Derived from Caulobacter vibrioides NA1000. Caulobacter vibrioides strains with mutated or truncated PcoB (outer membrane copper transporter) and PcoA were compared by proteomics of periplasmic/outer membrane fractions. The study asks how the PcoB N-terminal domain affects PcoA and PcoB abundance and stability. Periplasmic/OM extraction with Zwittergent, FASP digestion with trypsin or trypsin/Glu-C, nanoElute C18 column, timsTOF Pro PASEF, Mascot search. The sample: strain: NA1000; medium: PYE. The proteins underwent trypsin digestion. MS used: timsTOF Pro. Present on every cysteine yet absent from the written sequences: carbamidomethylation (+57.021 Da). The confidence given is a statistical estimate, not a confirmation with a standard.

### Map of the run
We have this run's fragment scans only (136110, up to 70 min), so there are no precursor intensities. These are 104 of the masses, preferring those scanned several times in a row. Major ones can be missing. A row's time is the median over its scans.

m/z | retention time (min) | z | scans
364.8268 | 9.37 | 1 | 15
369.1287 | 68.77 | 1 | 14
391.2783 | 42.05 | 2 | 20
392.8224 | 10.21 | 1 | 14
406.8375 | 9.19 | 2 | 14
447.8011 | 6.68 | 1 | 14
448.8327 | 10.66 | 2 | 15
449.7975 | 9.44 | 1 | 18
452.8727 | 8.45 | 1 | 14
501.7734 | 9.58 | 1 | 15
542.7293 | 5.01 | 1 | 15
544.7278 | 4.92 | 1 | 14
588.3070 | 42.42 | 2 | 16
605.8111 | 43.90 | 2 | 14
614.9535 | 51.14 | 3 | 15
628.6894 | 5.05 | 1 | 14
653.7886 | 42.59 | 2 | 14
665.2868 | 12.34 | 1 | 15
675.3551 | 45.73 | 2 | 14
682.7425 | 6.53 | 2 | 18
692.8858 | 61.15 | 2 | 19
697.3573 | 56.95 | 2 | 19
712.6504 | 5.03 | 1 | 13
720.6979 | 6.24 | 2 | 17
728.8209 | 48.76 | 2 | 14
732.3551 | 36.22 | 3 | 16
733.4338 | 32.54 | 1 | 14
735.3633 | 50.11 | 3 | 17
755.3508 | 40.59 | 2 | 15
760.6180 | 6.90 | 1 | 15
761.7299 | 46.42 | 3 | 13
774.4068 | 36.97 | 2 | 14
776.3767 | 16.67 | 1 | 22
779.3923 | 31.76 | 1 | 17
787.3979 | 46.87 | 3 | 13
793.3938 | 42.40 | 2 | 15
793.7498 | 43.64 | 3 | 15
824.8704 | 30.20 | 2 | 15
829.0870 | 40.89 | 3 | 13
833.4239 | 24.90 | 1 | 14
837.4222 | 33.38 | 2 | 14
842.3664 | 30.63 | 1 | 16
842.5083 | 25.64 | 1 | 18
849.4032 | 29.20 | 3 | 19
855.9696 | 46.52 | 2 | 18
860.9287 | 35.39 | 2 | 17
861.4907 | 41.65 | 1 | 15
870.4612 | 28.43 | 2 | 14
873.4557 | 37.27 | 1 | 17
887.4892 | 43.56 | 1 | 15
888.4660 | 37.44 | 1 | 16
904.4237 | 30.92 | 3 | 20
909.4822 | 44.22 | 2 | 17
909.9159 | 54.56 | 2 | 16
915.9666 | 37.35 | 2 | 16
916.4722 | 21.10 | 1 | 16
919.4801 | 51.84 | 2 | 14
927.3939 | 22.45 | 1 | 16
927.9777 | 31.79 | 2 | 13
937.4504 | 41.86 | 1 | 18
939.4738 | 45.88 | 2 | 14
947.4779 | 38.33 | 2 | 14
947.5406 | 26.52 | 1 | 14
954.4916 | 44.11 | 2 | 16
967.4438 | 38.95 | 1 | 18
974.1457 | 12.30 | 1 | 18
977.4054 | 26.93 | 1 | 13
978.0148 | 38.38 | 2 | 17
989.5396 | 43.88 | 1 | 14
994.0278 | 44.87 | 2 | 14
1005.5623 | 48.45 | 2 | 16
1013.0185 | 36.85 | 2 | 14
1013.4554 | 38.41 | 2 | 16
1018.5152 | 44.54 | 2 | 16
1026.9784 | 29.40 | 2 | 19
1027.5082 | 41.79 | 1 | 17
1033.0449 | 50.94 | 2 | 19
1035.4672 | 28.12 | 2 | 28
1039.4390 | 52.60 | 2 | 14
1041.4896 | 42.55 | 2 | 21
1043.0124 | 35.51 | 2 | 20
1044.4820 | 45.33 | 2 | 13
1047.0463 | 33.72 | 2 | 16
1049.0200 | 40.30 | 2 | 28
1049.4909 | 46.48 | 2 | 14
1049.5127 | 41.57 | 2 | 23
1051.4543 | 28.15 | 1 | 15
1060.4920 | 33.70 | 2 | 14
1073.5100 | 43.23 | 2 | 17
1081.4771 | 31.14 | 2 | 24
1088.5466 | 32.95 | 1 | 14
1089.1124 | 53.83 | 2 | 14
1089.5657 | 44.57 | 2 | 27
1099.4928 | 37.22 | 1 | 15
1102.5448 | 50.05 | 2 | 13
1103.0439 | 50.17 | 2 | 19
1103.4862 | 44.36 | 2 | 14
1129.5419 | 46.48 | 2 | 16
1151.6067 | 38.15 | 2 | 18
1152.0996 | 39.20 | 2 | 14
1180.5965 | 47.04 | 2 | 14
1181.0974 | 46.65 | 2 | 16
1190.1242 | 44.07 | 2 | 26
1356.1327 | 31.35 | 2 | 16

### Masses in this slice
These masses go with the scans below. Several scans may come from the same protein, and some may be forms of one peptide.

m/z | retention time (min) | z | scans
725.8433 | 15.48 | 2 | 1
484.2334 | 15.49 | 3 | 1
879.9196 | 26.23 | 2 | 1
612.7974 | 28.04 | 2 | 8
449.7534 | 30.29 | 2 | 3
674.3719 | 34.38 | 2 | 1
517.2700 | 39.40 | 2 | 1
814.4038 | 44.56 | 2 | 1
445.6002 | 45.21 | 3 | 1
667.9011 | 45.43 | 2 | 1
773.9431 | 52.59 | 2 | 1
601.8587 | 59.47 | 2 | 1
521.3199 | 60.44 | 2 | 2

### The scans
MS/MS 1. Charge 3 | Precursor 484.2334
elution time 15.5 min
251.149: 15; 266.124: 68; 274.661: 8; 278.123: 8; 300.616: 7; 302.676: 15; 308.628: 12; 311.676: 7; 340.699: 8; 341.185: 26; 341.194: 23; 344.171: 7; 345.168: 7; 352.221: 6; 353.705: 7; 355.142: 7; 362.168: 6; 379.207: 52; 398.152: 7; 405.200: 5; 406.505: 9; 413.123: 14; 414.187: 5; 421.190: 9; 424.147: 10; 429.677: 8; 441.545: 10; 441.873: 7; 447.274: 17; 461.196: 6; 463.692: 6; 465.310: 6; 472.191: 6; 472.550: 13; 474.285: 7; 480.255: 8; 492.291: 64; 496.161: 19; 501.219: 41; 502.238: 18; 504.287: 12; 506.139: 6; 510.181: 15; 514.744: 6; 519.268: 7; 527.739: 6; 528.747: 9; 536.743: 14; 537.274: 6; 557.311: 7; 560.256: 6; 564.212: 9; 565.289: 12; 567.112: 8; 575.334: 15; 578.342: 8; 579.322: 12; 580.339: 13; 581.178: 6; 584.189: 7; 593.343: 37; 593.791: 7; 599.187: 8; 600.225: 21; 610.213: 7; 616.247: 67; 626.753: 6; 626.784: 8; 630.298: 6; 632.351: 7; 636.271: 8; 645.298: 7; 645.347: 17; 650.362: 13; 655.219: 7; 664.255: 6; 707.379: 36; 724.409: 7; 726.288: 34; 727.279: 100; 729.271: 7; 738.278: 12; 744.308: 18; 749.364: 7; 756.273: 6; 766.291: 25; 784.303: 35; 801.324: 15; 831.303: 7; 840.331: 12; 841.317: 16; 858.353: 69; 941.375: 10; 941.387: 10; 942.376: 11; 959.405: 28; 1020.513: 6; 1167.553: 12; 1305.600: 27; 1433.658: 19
Peak labels: 341.19 y(3); 501.22 y(4); 616.25 y(5); 308.63 y(5)++; 744.31 y(6); 801.32 y(7); 858.35 y(8); 429.68 y(8)++; 959.41 y(9); 536.74 y(10)++; 441.55 y(12)+++; 266.12 b(3); 379.21 b(4); 492.29 b(5); 593.34 b(6); 650.36 b(7); 707.38 b(8); 726.29 y(6)-H2O; 727.28 y(6)-NH3; 784.30 y(7)-NH3; 840.33 y(8)-H2O; 841.32 y(8)-NH3; 941.39 y(9)-H2O; 942.38 y(9)-NH3; 527.74 y(10)-H2O++; 1167.55 y(11)-H2O; 1305.60 y(12)-NH3; 474.29 b(5)-H2O; 575.33 b(6)-H2O; 632.35 b(7)-H2O; 251.15 internal-HL; 413.12 internal-DCH
Top hit: GAHLLTGGQDCHGK
Conf.: 0.99

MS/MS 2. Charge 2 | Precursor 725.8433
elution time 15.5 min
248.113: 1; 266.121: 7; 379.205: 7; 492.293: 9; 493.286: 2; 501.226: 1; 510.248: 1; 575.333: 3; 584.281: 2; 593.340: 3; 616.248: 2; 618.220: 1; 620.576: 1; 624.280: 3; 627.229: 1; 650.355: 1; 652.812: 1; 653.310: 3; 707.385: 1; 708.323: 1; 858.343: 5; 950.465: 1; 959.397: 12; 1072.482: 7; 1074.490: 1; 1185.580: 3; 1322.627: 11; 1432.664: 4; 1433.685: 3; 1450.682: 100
The same neutral mass as scan 1, in a different charge state and at about the same time. Shared peaks include that scan's b(5), b(6), b(7), b(8), y(4), y(5), y(8) and y(9).
Peak labels: 501.23 y(4); 616.25 y(5); 858.34 y(8); 959.40 y(9); 1072.48 y(10); 1185.58 y(11); 1322.63 y(12); 266.12 b(3); 379.21 b(4); 492.29 b(5); 593.34 b(6); 650.36 b(7); 707.39 b(8); 950.47 b(10); 624.28 b(12)++; 584.28 y(11)-H2O++; 652.81 y(12)-H2O++; 653.31 y(12)-NH3++; 248.11 b(3)-H2O; 575.33 b(6)-H2O; 1450.68 prec
Top hit: GAHLLTGGQDCHGK
Conf.: 0.99

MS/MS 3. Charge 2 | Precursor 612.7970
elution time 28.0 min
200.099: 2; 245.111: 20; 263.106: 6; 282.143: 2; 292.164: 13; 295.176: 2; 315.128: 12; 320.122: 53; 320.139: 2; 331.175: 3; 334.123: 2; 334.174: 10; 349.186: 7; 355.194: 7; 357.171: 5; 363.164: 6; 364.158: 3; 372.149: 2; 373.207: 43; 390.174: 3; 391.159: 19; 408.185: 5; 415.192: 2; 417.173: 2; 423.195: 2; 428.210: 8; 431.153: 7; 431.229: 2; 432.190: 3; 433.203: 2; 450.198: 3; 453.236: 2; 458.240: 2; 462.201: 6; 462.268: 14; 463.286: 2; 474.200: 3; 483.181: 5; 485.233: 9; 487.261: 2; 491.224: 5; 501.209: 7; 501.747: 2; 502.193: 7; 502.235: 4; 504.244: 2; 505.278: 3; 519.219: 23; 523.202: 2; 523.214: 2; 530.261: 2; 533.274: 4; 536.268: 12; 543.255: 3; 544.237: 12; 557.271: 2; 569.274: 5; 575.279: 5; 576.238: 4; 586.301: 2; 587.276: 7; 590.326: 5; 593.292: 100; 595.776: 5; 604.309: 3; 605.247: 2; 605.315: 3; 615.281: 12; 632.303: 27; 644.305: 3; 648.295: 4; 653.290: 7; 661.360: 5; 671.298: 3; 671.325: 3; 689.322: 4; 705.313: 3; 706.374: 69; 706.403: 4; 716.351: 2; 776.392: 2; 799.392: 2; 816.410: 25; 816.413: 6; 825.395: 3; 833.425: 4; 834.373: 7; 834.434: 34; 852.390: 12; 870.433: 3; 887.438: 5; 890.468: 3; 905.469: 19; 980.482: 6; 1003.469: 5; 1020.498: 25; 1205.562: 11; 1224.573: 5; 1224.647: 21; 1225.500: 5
Peak labels: -
Top hit: no peptide assigned

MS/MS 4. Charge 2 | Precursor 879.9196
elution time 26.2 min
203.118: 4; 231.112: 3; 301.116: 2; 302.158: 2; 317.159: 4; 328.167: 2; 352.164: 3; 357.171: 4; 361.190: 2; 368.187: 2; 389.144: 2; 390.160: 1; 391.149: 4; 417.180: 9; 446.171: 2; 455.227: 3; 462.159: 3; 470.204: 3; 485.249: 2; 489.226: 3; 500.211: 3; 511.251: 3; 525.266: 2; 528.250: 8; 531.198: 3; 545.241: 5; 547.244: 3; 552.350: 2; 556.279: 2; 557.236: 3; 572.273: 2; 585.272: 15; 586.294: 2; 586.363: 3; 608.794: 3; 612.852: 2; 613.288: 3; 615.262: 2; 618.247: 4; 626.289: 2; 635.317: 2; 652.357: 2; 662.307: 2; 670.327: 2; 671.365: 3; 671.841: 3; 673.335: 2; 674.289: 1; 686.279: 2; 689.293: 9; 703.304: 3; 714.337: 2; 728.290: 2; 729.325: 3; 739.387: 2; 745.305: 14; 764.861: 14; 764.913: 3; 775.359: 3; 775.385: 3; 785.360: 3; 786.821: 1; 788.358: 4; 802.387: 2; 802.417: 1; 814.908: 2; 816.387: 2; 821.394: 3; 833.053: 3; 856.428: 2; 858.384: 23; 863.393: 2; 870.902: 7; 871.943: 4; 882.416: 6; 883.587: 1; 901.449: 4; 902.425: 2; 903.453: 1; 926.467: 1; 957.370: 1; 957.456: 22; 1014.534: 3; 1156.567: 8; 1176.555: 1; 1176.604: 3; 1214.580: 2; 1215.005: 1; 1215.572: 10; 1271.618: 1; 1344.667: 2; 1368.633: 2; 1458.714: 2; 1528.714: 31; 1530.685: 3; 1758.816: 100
Peak labels: 528.25 y(4); 585.27 y(5); 745.31 y(6); 858.38 y(7); 957.46 y(8); 1214.58 y(11); 1271.62 y(12); 671.84 y(13)++; 1528.71 y(15); 764.86 y(15)++; 231.11 b(2); 302.16 b(3); 417.18 b(4); 545.24 b(6); 689.29 b(8); 802.39 b(9); 901.45 b(10); 1014.53 b(11); 1368.63 b(14); 728.29 y(6)-NH3; 470.20 b(5)-H2O; 1156.57 b(12)-H2O; 203.12 a(2); 870.90 prec-H2O++; 1758.82 prec; 301.12 internal-DAGG
Top hit: MVADAGGSLVICGHSER
Conf.: 0.99

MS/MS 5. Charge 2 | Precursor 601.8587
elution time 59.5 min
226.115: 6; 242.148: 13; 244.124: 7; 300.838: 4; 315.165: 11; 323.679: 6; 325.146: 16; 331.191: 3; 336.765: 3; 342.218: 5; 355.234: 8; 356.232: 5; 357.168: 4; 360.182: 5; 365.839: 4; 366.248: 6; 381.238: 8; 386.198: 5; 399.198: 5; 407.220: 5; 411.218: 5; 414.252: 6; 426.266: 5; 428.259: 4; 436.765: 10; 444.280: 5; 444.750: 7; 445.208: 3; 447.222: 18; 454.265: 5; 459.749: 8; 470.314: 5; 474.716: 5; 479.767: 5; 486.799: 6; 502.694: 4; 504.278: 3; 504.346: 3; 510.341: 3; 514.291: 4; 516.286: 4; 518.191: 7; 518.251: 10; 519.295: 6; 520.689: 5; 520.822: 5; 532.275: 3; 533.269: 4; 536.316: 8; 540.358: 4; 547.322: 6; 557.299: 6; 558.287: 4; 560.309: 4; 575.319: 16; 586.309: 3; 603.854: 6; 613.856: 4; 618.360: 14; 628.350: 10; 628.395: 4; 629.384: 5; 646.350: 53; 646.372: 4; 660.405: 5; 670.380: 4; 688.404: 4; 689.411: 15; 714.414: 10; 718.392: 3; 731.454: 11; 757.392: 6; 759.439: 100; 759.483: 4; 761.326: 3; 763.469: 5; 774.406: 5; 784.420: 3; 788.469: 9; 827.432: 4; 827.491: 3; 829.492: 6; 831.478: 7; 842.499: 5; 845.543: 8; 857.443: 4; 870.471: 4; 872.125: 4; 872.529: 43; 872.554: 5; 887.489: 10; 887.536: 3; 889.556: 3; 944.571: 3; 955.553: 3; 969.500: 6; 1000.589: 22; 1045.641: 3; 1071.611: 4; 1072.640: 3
Peak labels: 331.19 y(3); 444.28 y(4); 628.40 y(6); 315.17 b(3); 575.32 b(5); 646.35 b(6); 323.68 b(6)++; 759.44 b(7); 872.53 b(8); 436.77 b(8)++; 1000.59 b(9); 1071.61 b(10); 536.32 b(10)++; 445.21 b(4)-NH3; 557.30 b(5)-H2O; 558.29 b(5)-NH3; 628.35 b(6)-H2O; 428.26 b(8)-NH3++; 547.32 a(5); 618.36 a(6); 242.15 internal-IQ; 355.23 internal-IIQ; 447.22 internal-DFLA; 504.28 internal-KDFL
Top hit: AKDFLAIIQAL
Conf.: 0.99

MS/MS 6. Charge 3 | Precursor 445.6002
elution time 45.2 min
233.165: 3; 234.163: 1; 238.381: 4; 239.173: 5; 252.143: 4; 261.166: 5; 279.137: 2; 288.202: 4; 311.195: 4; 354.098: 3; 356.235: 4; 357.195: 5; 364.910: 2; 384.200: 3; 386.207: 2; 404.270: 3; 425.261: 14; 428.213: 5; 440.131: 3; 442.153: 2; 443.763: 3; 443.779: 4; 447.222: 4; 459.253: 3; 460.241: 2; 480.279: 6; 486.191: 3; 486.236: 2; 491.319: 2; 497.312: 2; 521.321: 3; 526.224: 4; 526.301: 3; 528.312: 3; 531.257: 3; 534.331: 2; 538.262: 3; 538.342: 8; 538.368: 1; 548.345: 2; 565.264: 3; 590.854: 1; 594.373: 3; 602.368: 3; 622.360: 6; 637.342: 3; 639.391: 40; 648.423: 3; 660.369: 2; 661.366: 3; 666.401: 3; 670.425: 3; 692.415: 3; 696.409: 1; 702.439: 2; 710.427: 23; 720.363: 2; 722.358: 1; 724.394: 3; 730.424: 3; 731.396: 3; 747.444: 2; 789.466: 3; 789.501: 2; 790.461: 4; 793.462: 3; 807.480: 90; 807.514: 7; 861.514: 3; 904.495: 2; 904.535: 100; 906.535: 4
Peak labels: 425.26 y(3); 538.34 y(4); 639.39 y(5); 710.43 y(6); 807.48 y(7); 904.54 y(8); 526.30 y(9)++; 528.31 b(5); 696.41 b(7); 521.32 y(4)-NH3; 261.17 y(4)-NH3++; 622.36 y(5)-NH3; 311.20 y(5)-H2O++; 692.42 y(6)-H2O; 789.47 y(7)-H2O; 790.46 y(7)-NH3; 443.76 y(8)-H2O++; 480.28 internal-PPATL
Top hit: VAIFPPATLLHR
Conf.: 0.98

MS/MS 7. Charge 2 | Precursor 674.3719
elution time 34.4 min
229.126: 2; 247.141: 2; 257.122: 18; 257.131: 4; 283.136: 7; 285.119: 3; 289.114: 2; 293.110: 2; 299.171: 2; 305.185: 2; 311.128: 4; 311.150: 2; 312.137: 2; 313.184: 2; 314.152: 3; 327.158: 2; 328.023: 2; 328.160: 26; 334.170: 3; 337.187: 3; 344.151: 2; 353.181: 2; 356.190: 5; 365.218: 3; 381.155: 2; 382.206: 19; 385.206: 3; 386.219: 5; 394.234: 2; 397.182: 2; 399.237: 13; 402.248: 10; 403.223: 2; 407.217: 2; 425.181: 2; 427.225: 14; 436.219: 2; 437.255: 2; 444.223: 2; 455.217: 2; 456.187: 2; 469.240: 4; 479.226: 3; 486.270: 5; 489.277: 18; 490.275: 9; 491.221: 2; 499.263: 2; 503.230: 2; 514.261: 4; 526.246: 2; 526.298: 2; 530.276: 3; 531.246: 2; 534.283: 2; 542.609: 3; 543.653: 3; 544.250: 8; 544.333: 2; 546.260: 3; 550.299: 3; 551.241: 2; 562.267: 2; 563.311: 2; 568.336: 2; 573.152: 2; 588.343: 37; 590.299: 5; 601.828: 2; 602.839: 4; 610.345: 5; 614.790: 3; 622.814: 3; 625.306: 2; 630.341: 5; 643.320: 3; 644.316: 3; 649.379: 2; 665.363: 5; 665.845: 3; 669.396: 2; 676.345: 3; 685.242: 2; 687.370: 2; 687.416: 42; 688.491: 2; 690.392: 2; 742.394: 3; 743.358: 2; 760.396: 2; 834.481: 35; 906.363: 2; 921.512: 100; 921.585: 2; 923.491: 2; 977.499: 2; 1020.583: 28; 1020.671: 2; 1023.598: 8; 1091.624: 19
Peak labels: 402.25 y(3); 489.28 y(4); 588.34 y(5); 687.42 y(6); 834.48 y(7); 921.51 y(8); 1020.58 y(9); 1091.62 y(10); 610.35 y(11)++; 257.12 b(3); 328.16 b(4); 427.23 b(5); 514.26 b(6); 760.40 b(8); 669.40 y(6)-H2O; 601.83 y(11)-NH3++; 630.34 y(12)-NH3++; 643.32 b(7)-H2O; 742.39 b(8)-H2O; 743.36 b(8)-NH3; 229.13 a(3); 399.24 a(5); 665.36 prec-H2O++; 247.14 internal-FV; 299.17 internal-QAV; 356.19 internal-GQAV
Top hit: AGQAVSFVVSQVR
Conf.: 0.99

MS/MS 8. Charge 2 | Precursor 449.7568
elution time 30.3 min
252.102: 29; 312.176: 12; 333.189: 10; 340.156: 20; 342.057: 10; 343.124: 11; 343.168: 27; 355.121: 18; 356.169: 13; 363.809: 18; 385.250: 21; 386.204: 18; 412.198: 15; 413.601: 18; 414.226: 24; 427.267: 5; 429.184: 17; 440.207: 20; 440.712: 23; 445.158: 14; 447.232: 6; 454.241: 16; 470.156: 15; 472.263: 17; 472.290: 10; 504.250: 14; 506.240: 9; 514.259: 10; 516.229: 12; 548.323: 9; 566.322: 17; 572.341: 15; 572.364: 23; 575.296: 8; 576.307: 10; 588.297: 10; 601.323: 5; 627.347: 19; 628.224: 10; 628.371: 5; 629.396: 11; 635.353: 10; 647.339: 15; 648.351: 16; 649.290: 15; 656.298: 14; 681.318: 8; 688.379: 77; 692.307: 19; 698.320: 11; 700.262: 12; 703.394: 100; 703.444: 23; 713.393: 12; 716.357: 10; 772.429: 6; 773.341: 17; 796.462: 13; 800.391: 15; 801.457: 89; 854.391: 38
Peak labels: 333.19 y(2); 447.23 y(3); 504.25 y(4); 575.30 y(5); 688.38 y(6); 801.46 y(7); 566.32 b(6); 548.32 b(6)-H2O; 429.18 internal-AGNW
Top hit: PLIAGNWK
Conf.: 0.99

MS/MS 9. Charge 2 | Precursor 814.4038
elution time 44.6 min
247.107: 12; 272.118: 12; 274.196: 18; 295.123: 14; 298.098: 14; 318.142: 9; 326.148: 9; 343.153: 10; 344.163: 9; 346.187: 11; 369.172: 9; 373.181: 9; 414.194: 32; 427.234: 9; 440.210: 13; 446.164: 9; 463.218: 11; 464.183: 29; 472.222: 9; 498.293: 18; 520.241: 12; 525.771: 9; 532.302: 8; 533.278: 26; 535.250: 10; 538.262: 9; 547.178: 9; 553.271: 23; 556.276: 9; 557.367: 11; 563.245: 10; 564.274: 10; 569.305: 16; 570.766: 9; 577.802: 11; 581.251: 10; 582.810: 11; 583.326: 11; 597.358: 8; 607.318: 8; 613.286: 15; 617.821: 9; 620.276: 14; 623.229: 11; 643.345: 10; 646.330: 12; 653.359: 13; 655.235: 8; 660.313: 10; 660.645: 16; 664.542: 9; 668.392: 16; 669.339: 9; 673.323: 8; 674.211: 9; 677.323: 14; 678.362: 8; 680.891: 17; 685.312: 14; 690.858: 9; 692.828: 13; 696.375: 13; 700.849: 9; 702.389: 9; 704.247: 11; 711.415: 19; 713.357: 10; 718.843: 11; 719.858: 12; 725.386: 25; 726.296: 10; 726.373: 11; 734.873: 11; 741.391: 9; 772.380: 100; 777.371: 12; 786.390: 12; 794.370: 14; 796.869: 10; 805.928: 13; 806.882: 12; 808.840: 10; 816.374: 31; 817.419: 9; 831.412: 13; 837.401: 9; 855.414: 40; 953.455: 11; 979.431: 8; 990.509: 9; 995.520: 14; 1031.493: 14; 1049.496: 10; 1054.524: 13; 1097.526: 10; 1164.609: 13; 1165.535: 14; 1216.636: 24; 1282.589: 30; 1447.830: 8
Peak labels: 464.18 y(4); 563.25 y(5); 272.12 b(3); 343.15 b(4); 414.19 b(5); 556.28 b(7); 613.29 b(8); 726.37 b(9); 855.41 b(10); 1164.61 b(13); 446.16 y(4)-H2O; 1054.52 y(10)-H2O; 538.26 b(7)-H2O; 837.40 b(10)-H2O
Top hit: AEAAAAAGLEPIVCVGE
Conf.: 0.90

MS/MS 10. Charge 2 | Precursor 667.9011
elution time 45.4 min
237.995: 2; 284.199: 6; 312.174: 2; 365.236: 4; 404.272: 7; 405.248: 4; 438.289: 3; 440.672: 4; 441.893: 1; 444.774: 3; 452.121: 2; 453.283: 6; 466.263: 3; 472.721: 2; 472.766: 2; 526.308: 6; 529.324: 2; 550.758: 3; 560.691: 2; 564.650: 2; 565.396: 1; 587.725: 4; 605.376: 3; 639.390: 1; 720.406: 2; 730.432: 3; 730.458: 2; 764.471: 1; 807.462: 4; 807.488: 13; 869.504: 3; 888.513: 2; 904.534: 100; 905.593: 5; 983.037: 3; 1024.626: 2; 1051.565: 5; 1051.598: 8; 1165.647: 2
The same neutral mass as scan 6, at another charge and at about the same time. Shared peaks include scan 6's y(5), y(7), y(8) and y(9)++.
Peak labels: 312.17 y(2); 639.39 y(5); 807.49 y(7); 904.53 y(8); 1051.60 y(9); 526.31 y(9)++; 284.20 b(3)
Top hit: VAIFPPATLLHR
Conf.: 0.90

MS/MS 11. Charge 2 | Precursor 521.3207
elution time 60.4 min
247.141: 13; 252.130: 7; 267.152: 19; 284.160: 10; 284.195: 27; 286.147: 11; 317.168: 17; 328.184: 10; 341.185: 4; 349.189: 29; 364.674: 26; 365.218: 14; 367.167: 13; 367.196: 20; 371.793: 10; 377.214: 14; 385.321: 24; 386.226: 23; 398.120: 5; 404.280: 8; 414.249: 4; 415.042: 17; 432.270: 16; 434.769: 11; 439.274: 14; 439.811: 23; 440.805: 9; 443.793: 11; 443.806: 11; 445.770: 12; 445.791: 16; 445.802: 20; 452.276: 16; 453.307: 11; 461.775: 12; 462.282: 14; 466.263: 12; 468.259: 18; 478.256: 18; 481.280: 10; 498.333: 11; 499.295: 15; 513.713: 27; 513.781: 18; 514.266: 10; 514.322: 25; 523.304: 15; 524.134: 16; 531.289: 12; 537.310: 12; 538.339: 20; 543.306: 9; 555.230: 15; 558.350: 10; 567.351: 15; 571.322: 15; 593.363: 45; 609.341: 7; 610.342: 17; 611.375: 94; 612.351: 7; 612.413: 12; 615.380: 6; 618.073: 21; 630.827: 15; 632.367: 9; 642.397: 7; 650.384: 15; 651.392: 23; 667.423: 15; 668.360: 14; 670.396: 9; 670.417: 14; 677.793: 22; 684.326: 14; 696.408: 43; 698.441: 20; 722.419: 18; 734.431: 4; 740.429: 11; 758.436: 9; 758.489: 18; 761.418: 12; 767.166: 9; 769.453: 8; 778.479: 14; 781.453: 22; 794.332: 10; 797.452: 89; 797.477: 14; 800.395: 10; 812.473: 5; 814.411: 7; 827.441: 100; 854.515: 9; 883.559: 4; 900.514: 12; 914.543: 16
Relative to scan 6, the neutral mass is about 293.15 Da lighter. The peaks in common include that scan's b(7). Shifted by that mass: that scan's y(7) to 514.32 (y(5) here), y(8) to 611.38 (y(6) here).
Peak labels: 514.32 y(5); 611.38 y(6); 758.44 y(7); 284.20 b(3); 696.41 b(7); 797.45 b(8); 593.36 y(6)-H2O; 740.43 y(7)-H2O; 769.45 a(8); 367.20 internal-PPAT
Top hit: VAIFPPATLL
Conf.: 0.99

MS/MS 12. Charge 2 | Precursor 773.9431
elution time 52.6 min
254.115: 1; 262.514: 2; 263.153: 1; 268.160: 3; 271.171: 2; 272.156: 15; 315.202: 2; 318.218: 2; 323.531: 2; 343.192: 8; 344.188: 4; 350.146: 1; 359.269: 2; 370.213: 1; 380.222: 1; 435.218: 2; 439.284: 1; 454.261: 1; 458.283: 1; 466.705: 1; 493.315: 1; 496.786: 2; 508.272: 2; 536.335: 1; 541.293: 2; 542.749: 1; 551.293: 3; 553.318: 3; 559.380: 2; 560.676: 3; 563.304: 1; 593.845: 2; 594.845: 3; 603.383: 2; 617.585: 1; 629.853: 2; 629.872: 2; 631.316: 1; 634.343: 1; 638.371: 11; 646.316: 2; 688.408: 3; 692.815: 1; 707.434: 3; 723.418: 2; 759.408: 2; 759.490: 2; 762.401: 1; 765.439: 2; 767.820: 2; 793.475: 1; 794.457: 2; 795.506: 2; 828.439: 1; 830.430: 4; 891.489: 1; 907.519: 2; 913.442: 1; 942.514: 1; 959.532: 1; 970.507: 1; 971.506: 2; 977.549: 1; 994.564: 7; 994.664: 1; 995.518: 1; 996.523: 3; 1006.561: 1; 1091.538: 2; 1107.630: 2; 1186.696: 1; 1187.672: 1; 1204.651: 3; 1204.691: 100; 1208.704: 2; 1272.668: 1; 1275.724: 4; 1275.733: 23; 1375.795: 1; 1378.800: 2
Peak labels: 359.27 y(3); 559.38 y(5); 793.48 y(7); 907.52 y(8); 454.26 y(8)++; 994.56 y(9); 1107.63 y(10); 1204.69 y(11); 1275.73 y(12); 638.37 y(12)++; 723.42 y(14)++; 272.16 b(3); 343.19 b(4); 977.55 y(9)-NH3; 1186.70 y(11)-H2O; 1187.67 y(11)-NH3; 593.85 y(11)-H2O++; 629.85 y(12)-NH3++; 970.51 b(10)-H2O; 315.20 a(4); 765.44 prec-NH3++; 646.32 internal-PLSNSF
Top hit: TAVAPLSNSFISLVK
Conf.: 0.99

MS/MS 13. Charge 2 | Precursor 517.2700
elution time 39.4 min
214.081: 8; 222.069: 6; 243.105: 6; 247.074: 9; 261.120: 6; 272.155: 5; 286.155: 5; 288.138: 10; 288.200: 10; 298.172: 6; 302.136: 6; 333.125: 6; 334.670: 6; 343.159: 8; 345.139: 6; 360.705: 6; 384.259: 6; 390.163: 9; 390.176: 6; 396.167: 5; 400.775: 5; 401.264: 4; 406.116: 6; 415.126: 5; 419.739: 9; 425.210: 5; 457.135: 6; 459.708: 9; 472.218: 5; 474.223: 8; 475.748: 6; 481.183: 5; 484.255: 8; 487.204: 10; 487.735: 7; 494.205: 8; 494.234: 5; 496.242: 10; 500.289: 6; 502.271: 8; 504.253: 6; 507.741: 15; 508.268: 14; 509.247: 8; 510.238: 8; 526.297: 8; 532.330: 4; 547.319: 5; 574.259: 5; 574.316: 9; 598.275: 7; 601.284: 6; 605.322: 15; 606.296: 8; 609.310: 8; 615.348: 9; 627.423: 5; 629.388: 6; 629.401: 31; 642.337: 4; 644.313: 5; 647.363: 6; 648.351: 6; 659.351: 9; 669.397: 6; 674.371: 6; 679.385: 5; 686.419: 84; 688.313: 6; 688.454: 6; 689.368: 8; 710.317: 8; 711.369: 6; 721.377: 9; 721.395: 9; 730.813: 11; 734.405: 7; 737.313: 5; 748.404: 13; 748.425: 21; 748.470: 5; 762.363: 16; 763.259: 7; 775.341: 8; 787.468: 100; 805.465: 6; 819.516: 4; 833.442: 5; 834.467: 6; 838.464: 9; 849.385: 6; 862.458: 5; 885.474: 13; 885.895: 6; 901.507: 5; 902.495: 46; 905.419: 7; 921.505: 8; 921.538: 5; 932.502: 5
Peak labels: 288.20 y(2); 629.40 y(5); 686.42 y(6); 787.47 y(7); 902.50 y(8); 247.07 b(2); 384.26 y(3)-NH3; 669.40 y(6)-NH3; 885.47 y(8)-NH3; 508.27 prec-H2O++
Top hit: MDTGLDLLR
Conf.: 0.95

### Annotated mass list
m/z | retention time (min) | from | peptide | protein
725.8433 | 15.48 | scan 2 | GAHLLTGGQDCHGK | tpiA
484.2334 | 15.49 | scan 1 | GAHLLTGGQDCHGK | tpiA
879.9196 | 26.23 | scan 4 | MVADAGGSLVICGHSER | tpiA
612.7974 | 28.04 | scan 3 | unlabelled | -
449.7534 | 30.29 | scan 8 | PLIAGNWK | tpiA
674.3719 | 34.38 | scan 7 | AGQAVSFVVSQVR | tpiA
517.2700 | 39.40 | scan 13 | MDTGLDLLR | Cystine transport system permease protein (A0A0H3C842)
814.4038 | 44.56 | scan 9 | AEAAAAAGLEPIVCVGE | tpiA
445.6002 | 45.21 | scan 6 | VAIFPPATLLHR | tpiA
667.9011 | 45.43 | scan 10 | VAIFPPATLLHR | tpiA
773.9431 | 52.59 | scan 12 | TAVAPLSNSFISLVK | Cystine transport system permease protein (A0A0H3C842)
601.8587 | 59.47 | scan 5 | AKDFLAIIQAL | tpiA
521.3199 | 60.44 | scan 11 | VAIFPPATLL | tpiA

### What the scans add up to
- Scans 1, 2, 4, 5, 6, 7, 8, 9, 10 and 11: 8 peptides of Triosephosphate isomerase (tpiA, Q9A733). These scans cover residues 10-17, 44-55, 62-75, 88-104, 119-135, 142-154 and 243-253 of its 253 residues.
- Scans 12 and 13: 2 peptides of Cystine transport system permease protein (CCNA_01507, A0A0H3C842). These scans cover residues 1-9 and 144-158 of its 219 residues.